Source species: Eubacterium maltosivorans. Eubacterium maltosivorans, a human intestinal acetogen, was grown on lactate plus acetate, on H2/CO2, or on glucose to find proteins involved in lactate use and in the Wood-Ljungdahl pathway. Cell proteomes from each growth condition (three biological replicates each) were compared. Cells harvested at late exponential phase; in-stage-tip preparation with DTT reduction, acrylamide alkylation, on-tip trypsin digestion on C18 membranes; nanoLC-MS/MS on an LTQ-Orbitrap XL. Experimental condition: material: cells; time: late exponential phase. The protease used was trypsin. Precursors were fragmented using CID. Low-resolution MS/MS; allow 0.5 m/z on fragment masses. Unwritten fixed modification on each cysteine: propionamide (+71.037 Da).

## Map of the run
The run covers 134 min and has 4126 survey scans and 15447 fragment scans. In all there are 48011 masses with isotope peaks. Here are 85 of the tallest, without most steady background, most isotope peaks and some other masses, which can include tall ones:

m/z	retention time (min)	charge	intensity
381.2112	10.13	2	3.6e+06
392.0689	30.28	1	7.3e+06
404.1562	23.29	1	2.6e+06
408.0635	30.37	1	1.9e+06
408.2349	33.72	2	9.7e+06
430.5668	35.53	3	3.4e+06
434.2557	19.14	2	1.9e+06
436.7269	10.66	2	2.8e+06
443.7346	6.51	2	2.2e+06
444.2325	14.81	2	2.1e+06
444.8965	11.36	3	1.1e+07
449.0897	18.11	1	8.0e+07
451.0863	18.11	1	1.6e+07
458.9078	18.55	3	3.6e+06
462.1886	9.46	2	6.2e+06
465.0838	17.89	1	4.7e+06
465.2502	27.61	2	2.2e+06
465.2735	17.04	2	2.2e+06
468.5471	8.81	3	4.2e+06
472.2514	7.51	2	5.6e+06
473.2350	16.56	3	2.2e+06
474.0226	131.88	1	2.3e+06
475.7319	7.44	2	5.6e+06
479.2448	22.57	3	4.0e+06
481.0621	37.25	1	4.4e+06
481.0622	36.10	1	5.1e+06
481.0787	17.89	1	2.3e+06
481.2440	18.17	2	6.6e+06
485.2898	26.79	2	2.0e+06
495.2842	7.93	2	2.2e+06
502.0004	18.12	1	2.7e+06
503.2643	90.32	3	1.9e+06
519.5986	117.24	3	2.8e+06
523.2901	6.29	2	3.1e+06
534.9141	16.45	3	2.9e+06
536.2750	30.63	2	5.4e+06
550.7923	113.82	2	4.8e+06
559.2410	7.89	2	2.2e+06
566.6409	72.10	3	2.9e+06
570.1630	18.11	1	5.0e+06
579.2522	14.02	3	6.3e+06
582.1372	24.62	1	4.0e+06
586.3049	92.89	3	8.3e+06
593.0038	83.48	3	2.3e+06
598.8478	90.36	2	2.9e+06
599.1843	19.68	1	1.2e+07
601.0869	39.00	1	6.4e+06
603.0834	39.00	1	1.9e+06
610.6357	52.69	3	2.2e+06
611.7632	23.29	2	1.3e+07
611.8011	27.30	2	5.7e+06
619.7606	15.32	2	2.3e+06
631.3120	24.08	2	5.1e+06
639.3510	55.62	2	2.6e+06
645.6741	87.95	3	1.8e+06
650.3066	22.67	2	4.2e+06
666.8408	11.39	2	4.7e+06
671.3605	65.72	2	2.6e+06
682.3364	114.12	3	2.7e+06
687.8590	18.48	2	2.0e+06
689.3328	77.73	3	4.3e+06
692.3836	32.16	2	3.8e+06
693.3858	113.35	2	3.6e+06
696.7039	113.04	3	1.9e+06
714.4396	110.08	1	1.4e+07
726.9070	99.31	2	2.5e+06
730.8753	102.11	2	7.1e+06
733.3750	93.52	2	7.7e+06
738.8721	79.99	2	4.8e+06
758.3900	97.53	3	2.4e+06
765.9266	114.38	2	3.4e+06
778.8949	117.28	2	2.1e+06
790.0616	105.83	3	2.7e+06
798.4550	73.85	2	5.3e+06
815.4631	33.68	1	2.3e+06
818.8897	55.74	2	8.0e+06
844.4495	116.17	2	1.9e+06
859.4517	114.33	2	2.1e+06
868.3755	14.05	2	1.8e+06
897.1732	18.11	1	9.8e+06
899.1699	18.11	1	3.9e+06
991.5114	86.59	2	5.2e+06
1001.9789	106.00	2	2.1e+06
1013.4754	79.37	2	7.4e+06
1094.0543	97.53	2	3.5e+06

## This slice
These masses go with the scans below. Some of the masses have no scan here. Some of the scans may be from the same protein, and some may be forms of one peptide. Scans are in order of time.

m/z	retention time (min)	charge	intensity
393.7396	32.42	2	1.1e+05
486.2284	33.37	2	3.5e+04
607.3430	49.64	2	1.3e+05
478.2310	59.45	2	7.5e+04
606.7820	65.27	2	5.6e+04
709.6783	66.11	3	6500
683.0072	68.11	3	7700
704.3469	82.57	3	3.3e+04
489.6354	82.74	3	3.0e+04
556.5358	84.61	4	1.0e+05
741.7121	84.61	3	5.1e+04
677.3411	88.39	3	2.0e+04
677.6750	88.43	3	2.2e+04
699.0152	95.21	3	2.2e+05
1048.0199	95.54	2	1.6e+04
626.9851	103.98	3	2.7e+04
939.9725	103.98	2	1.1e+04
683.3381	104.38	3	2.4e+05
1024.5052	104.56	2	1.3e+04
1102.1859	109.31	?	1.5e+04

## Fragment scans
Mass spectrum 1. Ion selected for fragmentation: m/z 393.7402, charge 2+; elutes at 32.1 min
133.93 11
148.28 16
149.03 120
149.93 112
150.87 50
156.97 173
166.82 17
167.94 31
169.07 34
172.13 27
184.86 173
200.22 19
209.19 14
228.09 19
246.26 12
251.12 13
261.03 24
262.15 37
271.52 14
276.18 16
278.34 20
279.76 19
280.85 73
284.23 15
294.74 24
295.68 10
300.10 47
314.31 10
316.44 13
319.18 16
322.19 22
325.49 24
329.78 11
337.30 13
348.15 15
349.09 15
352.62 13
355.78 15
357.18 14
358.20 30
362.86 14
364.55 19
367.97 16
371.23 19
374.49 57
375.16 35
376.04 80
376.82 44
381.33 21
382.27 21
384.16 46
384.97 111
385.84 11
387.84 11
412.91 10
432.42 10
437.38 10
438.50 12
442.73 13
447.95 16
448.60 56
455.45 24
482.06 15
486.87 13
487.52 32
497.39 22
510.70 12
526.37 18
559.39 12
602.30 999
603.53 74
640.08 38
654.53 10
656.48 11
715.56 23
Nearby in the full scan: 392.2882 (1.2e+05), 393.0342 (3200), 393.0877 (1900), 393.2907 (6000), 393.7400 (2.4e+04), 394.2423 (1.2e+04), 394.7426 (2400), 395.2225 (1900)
Leading candidate: AIDLGVAK (uncertain)
Protein: Fructose-1,6-bisphosphate aldolase, class II (fba, A0A4P9CD99), if the peptide is right
Matched peaks:
156.97  a2
184.86  b2
358.20  y7 2+
384.97  prec-H2O 2+
602.30  y6

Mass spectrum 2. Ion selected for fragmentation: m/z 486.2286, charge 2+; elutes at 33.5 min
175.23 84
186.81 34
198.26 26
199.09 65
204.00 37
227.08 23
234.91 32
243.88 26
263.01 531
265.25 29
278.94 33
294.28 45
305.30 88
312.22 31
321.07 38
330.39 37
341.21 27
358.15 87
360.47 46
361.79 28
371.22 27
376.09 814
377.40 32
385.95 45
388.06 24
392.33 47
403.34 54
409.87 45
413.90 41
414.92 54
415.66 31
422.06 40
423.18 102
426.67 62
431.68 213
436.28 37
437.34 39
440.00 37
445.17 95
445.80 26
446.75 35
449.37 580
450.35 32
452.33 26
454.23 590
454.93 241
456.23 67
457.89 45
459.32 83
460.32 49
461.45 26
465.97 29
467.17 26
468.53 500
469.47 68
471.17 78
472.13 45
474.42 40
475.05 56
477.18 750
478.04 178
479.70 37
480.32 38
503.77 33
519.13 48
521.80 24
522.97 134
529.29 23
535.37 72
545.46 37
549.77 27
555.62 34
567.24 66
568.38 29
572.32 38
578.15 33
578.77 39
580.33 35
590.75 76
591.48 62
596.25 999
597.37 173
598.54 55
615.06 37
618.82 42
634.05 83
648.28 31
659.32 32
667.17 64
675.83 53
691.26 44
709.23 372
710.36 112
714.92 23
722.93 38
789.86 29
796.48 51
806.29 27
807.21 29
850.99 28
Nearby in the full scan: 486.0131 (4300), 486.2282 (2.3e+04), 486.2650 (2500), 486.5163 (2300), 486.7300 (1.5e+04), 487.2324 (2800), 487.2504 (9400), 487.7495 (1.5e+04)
Leading candidate: M[+15.9949]DLFGSTGK (secure)
Protein: Fructose-1,6-bisphosphate aldolase, class II (fba, A0A4P9CD99)
Matched peaks:
204.00  y2
263.01  b2
305.30  y3
358.15  b3-H2O
376.09  b3
449.37  y5
450.35  y5 13C
477.18  prec-H2O 2+
522.97  b4
580.33  b5
596.25  y6
597.37  y6 13C
667.17  b6
709.23  y7
710.36  y7 13C

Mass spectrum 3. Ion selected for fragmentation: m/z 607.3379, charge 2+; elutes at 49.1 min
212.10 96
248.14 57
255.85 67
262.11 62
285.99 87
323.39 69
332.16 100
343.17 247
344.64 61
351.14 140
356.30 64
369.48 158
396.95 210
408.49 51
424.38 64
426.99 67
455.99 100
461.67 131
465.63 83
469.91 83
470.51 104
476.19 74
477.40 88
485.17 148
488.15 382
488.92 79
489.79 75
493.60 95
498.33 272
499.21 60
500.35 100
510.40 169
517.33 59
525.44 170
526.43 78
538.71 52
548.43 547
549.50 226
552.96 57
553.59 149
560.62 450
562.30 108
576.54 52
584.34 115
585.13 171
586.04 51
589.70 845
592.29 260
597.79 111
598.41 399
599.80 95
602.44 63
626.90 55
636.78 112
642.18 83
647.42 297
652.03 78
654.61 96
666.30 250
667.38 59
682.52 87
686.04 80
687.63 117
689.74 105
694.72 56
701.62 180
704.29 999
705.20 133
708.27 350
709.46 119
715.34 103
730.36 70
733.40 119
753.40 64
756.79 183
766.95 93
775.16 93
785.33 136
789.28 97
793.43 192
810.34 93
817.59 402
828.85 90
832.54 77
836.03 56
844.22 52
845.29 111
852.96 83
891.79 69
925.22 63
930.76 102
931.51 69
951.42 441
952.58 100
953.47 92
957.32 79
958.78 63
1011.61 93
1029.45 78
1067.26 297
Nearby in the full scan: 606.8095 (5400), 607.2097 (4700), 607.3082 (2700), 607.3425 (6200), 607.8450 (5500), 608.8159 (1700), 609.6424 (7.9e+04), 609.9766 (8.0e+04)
Leading candidate: SPVILGVSEGAGK (probable)
Protein: Fructose-1,6-bisphosphate aldolase, class II (fba, A0A4P9CD99)
Matched peaks:
332.16  y4
510.40  b5
548.43  y6
549.50  y6 13C
598.41  prec-H2O 2+
647.42  y7
666.30  b7
667.38  b7 13C
704.29  y8
705.20  y8 13C
753.40  b8
817.59  y9
1011.61  y11-H2O
1029.45  y11

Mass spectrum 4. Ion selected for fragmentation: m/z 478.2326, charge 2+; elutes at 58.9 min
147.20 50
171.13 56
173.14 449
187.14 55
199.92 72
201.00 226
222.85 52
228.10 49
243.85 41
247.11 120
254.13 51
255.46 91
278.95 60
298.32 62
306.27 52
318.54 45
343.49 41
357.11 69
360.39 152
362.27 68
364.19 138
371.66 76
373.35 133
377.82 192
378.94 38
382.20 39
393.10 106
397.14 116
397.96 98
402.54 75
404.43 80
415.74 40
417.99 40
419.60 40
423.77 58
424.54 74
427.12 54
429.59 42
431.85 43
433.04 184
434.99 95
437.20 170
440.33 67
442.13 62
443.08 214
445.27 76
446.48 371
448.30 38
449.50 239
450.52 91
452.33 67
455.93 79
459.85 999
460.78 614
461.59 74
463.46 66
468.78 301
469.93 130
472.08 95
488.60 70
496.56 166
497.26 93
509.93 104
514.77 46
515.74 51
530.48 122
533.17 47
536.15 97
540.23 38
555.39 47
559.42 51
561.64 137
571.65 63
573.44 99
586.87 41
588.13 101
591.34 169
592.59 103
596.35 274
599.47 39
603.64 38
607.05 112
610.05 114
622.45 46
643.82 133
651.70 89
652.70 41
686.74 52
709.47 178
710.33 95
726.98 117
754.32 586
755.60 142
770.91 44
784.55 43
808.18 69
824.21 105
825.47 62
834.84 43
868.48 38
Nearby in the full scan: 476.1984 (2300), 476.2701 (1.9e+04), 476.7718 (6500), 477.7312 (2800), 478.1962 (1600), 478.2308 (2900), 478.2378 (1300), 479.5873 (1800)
Compared with scan 2, the neutral mass is about 15.99 Da lighter. The peaks in common include that scan's y6 and y7. Moved by the same mass: scan 2's b2 to 247.11.
Leading candidate: MDLFGSTGK (probable)
Protein: Fructose-1,6-bisphosphate aldolase, class II (fba, A0A4P9CD99)
Matched peaks:
147.20  y1
187.14  y2-NH3
247.11  b2
468.78  prec-H2O 2+
596.35  y6
709.47  y7
710.33  y7 13C

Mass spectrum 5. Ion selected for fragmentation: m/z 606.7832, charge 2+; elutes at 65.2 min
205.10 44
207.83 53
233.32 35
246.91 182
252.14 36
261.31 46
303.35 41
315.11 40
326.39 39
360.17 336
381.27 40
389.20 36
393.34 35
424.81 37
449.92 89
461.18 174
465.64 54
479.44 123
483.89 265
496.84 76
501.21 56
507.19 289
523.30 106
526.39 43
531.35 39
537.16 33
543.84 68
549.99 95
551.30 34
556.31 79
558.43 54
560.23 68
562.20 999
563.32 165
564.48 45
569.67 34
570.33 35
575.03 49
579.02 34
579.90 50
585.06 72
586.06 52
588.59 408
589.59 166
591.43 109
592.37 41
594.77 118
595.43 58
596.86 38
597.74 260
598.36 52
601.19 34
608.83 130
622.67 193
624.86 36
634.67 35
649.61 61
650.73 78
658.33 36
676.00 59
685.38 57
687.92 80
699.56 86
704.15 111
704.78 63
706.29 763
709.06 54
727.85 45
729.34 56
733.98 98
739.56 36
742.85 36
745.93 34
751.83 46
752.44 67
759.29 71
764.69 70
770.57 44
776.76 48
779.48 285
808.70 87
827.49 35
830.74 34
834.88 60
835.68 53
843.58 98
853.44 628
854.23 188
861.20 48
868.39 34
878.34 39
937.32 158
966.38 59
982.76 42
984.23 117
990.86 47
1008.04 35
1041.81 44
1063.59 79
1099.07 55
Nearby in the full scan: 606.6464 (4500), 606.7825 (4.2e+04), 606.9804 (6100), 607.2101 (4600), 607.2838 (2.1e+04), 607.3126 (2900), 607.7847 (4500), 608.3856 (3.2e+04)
Against scan 4, this peptide measures about 257.10 Da heavier. The peaks in common include that scan's b2. Moved by the same mass: scan 4's y6 to 853.44 (y9 here), y7 to 966.38 (y10 here).
Leading candidate: MDLFGSTGKADA (secure)
Protein: Fructose-1,6-bisphosphate aldolase, class II (fba, A0A4P9CD99)
Matched peaks:
205.10  y2
246.91  b2
360.17  b3
461.18  y5
483.89  y10 2+
507.19  b4
562.20  y6
563.32  y6 13C
597.74  prec-H2O 2+
706.29  y8
853.44  y9
937.32  b9
966.38  y10

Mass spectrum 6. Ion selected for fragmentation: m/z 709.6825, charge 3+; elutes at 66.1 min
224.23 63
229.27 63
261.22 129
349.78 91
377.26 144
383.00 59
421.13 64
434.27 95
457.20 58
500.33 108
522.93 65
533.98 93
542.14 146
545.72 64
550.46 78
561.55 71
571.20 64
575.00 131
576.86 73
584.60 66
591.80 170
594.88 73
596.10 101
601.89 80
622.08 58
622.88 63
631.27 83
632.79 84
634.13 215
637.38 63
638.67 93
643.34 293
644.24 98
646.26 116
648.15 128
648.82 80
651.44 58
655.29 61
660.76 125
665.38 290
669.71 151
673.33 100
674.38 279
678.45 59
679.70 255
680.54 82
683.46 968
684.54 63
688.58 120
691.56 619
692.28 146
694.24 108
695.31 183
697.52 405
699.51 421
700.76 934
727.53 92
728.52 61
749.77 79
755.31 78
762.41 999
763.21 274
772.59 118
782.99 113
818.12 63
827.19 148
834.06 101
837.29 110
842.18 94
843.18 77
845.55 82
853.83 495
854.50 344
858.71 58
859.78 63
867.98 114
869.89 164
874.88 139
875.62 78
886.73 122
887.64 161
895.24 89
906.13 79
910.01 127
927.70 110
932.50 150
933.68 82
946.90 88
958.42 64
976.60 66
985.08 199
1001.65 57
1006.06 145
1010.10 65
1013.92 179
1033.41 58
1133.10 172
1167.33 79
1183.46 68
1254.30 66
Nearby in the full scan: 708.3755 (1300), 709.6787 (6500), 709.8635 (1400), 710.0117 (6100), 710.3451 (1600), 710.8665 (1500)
Leading candidate: TGDM[+15.9949]PLVLHGGTGIPDEM[+15.9949]VR (secure)
Protein: Fructose-1,6-bisphosphate aldolase, class II (fba, A0A4P9CD99)
Matched peaks:
545.72  y10 2+
550.46  y4
631.27  b6
665.38  y5
683.46  b14 2+
699.51  y13 2+
762.41  y6
853.83  b17 2+ or y16 2+
875.62  y7
927.70  y17 2+ or b18 2+
932.50  y8
933.68  y8 13C
985.08  y18 2+
1013.92  y19 2+
1033.41  y9

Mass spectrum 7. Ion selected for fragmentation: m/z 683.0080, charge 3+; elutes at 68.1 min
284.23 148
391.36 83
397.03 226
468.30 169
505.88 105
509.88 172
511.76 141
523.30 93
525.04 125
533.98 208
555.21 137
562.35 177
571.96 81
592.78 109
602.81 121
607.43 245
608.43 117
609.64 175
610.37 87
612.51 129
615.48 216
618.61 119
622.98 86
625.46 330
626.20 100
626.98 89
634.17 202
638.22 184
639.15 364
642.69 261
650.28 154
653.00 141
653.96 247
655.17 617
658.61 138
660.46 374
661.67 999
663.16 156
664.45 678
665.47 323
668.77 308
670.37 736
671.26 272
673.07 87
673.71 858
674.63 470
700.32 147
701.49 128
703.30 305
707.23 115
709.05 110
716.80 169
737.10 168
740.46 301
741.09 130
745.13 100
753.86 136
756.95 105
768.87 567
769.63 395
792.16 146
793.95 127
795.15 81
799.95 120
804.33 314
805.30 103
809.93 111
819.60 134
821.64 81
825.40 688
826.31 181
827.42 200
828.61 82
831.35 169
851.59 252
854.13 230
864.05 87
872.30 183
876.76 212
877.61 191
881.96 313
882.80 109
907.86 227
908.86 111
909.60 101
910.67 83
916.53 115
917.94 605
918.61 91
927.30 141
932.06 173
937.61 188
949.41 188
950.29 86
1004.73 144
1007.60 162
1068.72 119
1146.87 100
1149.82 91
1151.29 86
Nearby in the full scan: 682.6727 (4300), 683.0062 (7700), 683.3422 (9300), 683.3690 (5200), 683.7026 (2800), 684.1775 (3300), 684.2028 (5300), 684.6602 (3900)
Leading candidate: SPVILGVSEGAGKYM[+15.9949]CGYK selected as M+1 (uncertain)
Protein: Fructose-1,6-bisphosphate aldolase, class II (fba, A0A4P9CD99), if the peptide is right
Matched peaks:
284.23  b3
505.88  b11 2+
740.46  y13 2+
768.87  y14 2+
825.40  y15 2+
881.96  y16 2+

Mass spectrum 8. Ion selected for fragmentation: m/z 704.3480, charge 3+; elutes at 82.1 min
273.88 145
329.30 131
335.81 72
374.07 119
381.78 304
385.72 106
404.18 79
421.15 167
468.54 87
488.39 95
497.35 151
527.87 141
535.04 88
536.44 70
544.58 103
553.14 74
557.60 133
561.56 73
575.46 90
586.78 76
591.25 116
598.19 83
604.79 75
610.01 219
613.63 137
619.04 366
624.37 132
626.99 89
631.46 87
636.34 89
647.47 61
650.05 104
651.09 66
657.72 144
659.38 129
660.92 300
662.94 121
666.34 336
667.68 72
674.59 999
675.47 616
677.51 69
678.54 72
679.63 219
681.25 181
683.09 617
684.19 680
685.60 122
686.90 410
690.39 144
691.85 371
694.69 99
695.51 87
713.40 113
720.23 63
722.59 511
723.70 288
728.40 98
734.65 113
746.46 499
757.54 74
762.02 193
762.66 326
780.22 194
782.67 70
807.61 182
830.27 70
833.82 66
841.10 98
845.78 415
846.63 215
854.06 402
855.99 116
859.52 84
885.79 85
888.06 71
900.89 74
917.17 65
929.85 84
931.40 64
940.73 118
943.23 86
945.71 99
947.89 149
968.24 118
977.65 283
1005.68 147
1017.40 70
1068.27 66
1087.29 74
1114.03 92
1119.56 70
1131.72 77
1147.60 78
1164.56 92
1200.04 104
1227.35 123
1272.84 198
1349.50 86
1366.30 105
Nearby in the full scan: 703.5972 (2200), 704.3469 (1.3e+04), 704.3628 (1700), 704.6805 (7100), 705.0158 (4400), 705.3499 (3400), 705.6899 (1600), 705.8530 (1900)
Compared with scan 6, the neutral mass is about 16.00 Da lighter. Shifted by that mass, divided by the ion's charge: that scan's y6 to 746.46, y7 to 859.52, y9 to 1017.40, y19 2+ to 1005.68.
Leading candidate: TGDM[+15.9949]PLVLHGGTGIPDEMVR (secure)
Protein: Fructose-1,6-bisphosphate aldolase, class II (fba, A0A4P9CD99)
Matched peaks:
421.15  b4
598.19  b12 2+
626.99  b13 2+
674.59  b14-H2O 2+
728.40  y6-H2O
746.46  y6
845.78  y16 2+
854.06  b17 2+
859.52  y7
1005.68  y19 2+
1017.40  y9
1131.72  y11

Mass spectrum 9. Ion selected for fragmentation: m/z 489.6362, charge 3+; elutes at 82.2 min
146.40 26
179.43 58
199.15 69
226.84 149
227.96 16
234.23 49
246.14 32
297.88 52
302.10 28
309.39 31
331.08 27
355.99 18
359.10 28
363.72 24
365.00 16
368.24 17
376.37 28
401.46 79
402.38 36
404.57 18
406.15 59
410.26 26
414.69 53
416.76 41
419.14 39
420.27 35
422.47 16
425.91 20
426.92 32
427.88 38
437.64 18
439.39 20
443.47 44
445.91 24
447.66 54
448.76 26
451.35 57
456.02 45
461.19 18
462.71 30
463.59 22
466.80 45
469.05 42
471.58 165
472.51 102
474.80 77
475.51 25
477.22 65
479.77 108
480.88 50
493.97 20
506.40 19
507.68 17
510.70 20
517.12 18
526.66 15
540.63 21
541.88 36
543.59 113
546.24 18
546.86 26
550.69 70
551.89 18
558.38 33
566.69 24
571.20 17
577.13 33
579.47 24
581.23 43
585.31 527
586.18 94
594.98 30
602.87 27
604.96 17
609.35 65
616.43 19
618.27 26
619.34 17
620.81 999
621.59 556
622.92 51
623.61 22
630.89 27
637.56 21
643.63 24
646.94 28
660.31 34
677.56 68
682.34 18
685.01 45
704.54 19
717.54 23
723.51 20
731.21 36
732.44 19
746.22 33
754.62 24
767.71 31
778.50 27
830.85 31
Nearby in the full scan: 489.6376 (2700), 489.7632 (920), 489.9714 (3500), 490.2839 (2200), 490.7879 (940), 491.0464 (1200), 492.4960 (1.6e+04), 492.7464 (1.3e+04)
Leading candidate: LLAPGTQAIKDIVK (probable)
Protein: Fructose-1,6-bisphosphate aldolase, class II (fba, A0A4P9CD99)
Matched peaks:
226.84  b5 2+
246.14  y2
585.31  y11 2+
620.81  y12 2+

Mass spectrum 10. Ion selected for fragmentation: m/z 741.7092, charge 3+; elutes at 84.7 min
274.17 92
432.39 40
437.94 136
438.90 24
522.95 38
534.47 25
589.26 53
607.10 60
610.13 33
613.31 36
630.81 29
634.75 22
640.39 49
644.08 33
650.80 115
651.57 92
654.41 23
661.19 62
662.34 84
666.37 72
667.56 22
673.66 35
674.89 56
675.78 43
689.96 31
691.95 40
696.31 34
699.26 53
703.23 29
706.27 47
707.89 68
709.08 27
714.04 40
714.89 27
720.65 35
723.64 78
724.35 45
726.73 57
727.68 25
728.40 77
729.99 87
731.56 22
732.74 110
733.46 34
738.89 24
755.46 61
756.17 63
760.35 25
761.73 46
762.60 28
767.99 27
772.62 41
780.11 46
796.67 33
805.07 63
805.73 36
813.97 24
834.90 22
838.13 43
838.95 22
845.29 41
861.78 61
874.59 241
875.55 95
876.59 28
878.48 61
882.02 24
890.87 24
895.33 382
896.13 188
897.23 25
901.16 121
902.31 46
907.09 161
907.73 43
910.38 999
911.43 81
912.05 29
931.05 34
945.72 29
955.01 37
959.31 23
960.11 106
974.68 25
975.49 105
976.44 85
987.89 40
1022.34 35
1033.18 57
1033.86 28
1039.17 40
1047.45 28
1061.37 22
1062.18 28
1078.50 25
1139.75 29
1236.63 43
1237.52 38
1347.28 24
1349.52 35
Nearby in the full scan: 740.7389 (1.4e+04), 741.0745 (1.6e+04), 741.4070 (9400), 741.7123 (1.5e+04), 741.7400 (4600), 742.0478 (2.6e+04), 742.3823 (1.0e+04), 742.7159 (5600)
Leading candidate: TGDMPLVLHGGTGIPDEMVRK (secure)
Protein: Fructose-1,6-bisphosphate aldolase, class II (fba, A0A4P9CD99)
Matched peaks:
274.17  b3
437.94  y7 2+
650.80  y18 3+
662.34  y5
874.59  y7
875.55  y7 13C
901.16  y17-H2O 2+
910.38  y17 2+
975.49  y18 2+
1078.50  b11
1236.63  b13
1237.52  b13 13C

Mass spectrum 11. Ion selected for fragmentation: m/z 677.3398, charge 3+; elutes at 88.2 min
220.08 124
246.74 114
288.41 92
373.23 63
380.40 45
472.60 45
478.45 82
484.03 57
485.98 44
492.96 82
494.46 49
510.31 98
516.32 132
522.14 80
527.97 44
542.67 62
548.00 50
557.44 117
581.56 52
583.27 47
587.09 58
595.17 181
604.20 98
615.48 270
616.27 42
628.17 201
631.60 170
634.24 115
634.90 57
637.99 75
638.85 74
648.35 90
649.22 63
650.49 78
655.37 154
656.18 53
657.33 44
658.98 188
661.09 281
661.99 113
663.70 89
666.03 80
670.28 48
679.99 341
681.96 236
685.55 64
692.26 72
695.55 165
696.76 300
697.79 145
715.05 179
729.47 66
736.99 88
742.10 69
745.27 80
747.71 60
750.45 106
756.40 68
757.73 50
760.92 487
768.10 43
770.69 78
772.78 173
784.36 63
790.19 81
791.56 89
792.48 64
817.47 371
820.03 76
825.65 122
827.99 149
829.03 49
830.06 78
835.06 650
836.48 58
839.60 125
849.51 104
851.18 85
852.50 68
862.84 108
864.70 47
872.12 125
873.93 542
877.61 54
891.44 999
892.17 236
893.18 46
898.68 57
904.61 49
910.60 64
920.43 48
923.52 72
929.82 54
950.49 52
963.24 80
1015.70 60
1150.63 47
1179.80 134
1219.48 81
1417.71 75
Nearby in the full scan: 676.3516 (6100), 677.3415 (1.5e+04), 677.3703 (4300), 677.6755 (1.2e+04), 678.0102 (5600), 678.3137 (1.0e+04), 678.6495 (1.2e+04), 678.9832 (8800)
Leading candidate: SPVILGVSEGAGKYMCGYK (probable)
Protein: Fructose-1,6-bisphosphate aldolase, class II (fba, A0A4P9CD99)
Matched peaks:
510.31  b5
648.35  b7-H2O or y18 3+
679.99  b14 2+
745.27  b15 2+
760.92  y14 2+
817.47  y15 2+
835.06  y6
873.93  y16 2+
923.52  y17 2+
963.24  y7 or y18-H2O 2+

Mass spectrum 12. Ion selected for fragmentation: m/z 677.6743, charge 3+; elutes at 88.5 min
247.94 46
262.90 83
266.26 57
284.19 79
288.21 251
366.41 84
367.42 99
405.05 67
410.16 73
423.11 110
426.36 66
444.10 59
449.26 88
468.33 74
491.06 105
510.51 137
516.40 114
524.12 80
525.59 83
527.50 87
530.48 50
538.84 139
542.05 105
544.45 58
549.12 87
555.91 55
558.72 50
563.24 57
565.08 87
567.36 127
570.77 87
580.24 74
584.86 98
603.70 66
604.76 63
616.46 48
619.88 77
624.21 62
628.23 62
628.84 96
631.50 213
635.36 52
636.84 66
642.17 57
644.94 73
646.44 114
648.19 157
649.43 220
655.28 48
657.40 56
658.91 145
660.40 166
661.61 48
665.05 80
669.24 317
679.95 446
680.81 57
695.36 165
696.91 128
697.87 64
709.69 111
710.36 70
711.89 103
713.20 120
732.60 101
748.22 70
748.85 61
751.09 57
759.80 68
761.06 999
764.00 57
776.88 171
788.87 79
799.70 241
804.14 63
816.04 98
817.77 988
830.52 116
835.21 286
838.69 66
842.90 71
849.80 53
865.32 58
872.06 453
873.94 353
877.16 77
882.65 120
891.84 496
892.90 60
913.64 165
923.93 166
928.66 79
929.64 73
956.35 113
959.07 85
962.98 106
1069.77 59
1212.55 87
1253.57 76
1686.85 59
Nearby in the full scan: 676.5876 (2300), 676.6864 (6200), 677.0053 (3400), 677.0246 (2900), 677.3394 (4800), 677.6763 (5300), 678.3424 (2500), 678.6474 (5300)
Leading candidate: SPVILGVSEGAGKYMCGYK selected as M+1 (secure)
Protein: Fructose-1,6-bisphosphate aldolase, class II (fba, A0A4P9CD99)
Matched peaks:
266.26  b3-H2O
284.19  b3
367.42  y3
510.51  b5
525.59  b12-H2O 2+
567.36  b6
655.28  y5-NH3
679.95  b14 2+
732.60  y13 2+
761.06  y14 2+
817.77  y15 2+
835.21  y6
873.94  y16 2+
882.65  b9
923.93  y17 2+

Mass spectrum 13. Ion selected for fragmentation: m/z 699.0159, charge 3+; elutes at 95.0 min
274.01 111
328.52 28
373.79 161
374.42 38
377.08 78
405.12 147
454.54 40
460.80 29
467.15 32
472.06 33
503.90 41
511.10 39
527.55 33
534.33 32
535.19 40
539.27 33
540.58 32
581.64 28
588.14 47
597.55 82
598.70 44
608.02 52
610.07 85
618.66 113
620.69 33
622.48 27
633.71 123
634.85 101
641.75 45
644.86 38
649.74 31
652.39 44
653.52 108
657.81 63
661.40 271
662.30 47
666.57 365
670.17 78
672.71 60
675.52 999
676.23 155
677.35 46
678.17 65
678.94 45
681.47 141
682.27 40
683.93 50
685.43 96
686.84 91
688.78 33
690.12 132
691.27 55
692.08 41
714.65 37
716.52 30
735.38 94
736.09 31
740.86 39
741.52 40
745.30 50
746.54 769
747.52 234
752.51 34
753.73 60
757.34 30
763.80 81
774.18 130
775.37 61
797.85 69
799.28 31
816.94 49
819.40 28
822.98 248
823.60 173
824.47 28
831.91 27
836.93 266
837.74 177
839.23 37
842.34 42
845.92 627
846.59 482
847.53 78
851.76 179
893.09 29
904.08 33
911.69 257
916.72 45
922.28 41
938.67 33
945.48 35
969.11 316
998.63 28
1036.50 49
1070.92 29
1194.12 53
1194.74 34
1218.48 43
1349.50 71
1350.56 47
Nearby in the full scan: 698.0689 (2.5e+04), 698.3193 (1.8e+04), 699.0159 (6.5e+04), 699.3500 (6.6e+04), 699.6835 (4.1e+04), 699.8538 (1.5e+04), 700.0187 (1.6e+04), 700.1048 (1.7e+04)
Compared with scan 10, the neutral mass is about 128.08 Da lighter. Shifted by that mass, divided by the ion's charge: that scan's y5 to 534.33 (y4 here), y7 to 746.54 (y6 here), y7 2+ to 373.79 (y6 2+ here).
Leading candidate: TGDMPLVLHGGTGIPDEMVR (secure)
Protein: Fructose-1,6-bisphosphate aldolase, class II (fba, A0A4P9CD99)
Matched peaks:
274.01  b3 or y2
373.79  y6 2+
405.12  y3 or b4
534.33  y4
618.66  b13 2+
666.57  b14-H2O 2+
675.52  b14 2+
740.86  y14 2+
746.54  y6
747.52  y6 13C
836.93  b17-H2O 2+ or y16-H2O 2+
845.92  y16 2+ or b17 2+
911.69  y17 2+ or b18 2+
969.11  y18 2+
1349.50  b14
1350.56  b14 13C

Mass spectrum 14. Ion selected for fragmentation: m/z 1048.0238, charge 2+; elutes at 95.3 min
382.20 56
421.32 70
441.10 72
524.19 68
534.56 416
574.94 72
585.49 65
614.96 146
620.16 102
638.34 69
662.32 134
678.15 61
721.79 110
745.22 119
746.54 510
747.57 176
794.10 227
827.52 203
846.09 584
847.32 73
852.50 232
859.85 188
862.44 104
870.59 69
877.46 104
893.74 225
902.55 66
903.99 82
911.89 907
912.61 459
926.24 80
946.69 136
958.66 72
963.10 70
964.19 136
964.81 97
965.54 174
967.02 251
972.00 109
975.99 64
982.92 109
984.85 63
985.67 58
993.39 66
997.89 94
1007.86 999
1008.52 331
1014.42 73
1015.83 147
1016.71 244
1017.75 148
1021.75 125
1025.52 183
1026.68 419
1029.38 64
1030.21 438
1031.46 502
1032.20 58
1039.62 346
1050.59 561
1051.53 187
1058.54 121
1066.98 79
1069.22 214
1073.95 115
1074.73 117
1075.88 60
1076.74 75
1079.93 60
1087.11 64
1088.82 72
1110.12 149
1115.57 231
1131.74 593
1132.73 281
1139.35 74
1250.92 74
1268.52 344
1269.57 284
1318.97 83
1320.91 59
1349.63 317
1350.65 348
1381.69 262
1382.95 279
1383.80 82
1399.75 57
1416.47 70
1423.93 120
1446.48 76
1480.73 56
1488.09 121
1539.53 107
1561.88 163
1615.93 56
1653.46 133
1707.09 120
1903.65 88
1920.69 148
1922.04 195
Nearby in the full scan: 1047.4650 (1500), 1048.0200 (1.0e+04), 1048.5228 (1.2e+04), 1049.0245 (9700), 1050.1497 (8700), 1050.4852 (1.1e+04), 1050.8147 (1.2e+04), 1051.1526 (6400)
Same neutral mass as scan 13, in a different charge state and at about the same time. The peaks in common include that scan's b14, y4 and y6.
Leading candidate: TGDMPLVLHGGTGIPDEMVR (secure)
Protein: Fructose-1,6-bisphosphate aldolase, class II (fba, A0A4P9CD99)
Matched peaks:
534.56  y4
746.54  y6
747.57  y6 13C
827.52  b8
846.09  y16 2+ or b17 2+
911.89  y17 2+ or b18 2+
946.69  b9-H2O
964.81  b9
997.89  y19 2+
1021.75  b10
1074.73  y10
1075.88  y10 13C
1131.74  y11
1132.73  y11 13C
1268.52  y12
1269.57  y12 13C
1349.63  b14
1381.69  y13
1480.73  y14
1561.88  b16

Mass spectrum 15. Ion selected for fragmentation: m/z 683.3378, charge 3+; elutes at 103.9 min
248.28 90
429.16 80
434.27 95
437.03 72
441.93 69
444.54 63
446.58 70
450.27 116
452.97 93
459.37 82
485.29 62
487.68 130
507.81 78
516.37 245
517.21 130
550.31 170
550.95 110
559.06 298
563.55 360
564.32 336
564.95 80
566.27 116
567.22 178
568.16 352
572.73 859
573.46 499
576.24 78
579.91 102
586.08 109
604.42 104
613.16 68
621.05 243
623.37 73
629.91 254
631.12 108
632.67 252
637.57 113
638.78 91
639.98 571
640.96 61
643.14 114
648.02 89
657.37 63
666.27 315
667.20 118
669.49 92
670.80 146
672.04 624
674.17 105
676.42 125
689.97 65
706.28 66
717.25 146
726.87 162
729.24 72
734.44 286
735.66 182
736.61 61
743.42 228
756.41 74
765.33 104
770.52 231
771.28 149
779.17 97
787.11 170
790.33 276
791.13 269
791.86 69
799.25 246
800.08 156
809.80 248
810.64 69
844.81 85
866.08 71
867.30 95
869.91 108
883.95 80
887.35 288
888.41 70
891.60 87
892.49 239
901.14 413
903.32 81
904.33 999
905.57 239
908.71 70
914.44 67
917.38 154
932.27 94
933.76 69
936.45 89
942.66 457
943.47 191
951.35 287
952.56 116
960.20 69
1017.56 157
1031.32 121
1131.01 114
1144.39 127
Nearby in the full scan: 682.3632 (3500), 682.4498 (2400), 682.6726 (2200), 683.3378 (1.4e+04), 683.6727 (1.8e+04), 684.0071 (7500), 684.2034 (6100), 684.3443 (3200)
Leading candidate: AGHYGVGQFNINNLEWTK (secure)
Protein: Fructose-1,6-bisphosphate aldolase, class II (fba, A0A4P9CD99)
Matched peaks:
248.28  y2
429.16  b4
434.27  y3
459.37  b9 2+
516.37  b10 2+
563.55  y4 or b11-H2O 2+
566.27  y9 2+
567.22  b6-H2O
572.73  b11 2+
629.91  b12 2+
639.98  y10 2+
676.42  y5
743.42  b14 2+
790.33  y6
887.35  y7-NH3
888.41  y7-NH3 13C
901.14  b16 2+
904.33  y7
917.38  b9
942.66  b17-H2O 2+
1017.56  y8
1031.32  b10
1144.39  b11

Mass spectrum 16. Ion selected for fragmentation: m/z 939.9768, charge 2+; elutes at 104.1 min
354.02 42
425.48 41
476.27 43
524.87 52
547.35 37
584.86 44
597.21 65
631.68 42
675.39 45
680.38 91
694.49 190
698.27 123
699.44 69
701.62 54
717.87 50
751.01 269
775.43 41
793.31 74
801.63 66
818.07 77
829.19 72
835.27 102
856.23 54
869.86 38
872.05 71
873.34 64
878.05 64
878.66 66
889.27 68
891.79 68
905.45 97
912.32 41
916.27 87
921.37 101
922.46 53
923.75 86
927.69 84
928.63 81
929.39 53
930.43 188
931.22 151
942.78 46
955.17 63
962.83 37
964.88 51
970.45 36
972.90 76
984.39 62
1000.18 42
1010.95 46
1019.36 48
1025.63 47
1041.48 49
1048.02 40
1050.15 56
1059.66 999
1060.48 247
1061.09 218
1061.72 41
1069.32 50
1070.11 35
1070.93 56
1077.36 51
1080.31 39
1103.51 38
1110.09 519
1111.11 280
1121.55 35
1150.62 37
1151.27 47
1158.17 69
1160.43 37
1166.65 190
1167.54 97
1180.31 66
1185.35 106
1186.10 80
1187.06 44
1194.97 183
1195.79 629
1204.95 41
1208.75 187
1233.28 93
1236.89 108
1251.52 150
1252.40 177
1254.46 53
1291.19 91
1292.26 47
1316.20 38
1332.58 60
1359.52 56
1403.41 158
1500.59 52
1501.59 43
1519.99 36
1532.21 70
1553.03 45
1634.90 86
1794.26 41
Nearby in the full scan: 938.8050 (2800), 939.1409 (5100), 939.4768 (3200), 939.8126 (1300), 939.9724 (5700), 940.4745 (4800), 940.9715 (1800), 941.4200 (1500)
Leading candidate: INVNTECQLVFAEATR (probable)
Protein: Fructose-1,6-bisphosphate aldolase, class II (fba, A0A4P9CD99)
Matched peaks:
476.27  y4
547.35  y5
694.49  y6
775.43  y7-H2O
793.31  y7
1185.35  b10
1208.75  y10
1332.58  b11
1403.41  b12

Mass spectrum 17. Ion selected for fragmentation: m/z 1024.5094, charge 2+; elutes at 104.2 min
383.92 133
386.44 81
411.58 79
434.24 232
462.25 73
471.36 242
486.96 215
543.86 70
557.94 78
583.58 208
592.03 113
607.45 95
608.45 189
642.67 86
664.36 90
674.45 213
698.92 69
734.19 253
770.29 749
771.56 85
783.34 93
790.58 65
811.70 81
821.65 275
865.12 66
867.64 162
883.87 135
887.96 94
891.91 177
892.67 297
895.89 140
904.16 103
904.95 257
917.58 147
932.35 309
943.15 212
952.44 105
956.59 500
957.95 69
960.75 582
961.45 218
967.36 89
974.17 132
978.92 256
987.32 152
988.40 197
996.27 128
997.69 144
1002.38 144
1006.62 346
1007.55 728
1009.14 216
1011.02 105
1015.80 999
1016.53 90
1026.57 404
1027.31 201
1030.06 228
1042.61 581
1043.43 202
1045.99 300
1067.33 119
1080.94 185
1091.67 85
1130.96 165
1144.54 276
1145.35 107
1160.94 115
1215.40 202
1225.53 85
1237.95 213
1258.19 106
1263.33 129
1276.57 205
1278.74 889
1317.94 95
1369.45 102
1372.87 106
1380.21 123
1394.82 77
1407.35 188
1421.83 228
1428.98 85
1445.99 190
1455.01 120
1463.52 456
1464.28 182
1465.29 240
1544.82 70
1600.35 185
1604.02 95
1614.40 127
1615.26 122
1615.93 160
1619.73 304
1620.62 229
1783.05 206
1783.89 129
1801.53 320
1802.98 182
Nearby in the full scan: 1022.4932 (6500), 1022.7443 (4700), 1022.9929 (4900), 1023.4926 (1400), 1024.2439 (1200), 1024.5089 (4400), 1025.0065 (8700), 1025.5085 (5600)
The same neutral mass as scan 15, in a different charge state and at about the same time. The peaks in common include scan 15's b9, b11, y3 and y6.
Leading candidate: AGHYGVGQFNINNLEWTK (secure)
Protein: Fructose-1,6-bisphosphate aldolase, class II (fba, A0A4P9CD99)
Matched peaks:
434.24  y3
770.29  b8
790.58  y6
891.91  y15 2+ or b16-H2O 2+
917.58  b9
960.75  y16 2+
1015.80  prec-H2O 2+
1144.54  b11
1145.35  b11 13C
1278.74  y10
1463.52  y12
1544.82  y13-H2O
1619.73  y14
1620.62  y14 13C
1783.05  y15
1783.89  y15 13C

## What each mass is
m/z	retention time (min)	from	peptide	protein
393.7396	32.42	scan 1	AIDLGVAK (uncertain)	fba, if the peptide is right
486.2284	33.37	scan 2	M[+15.9949]DLFGSTGK	fba
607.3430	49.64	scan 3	SPVILGVSEGAGK	fba
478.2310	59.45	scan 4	MDLFGSTGK	fba
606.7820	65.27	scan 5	MDLFGSTGKADA	fba
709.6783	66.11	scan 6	TGDM[+15.9949]PLVLHGGTGIPDEM[+15.9949]VR	fba
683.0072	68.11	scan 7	SPVILGVSEGAGKYM[+15.9949]CGYK selected as M+1 (only a guess)	fba, if the peptide is right
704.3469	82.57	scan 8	TGDM[+15.9949]PLVLHGGTGIPDEMVR	fba
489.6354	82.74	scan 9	LLAPGTQAIKDIVK	fba
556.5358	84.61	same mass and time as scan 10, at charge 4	TGDMPLVLHGGTGIPDEMVRK	fba
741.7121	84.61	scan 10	TGDMPLVLHGGTGIPDEMVRK	fba
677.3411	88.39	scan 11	SPVILGVSEGAGKYMCGYK	fba
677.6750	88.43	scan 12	SPVILGVSEGAGKYMCGYK selected as M+1	fba
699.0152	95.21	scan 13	TGDMPLVLHGGTGIPDEMVR	fba
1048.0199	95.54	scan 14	TGDMPLVLHGGTGIPDEMVR	fba
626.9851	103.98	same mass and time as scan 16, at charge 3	INVNTECQLVFAEATR	fba
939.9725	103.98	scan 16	INVNTECQLVFAEATR	fba
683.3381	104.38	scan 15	AGHYGVGQFNINNLEWTK	fba
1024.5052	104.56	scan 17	AGHYGVGQFNINNLEWTK	fba
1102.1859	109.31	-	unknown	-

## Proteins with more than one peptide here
- Scans 2, 3, 4, 5, 6, 8, 9, 10, 11, 12, 13, 14, 15, 16 and 17: 9 peptides of Fructose-1,6-bisphosphate aldolase, class II (fba, A0A4P9CD99). These scans cover residues 14-31, 42-60, 199-219, 228-243, 262-275 and 278-289 of its 289 residues. Scans 1 and 7 may belong here too.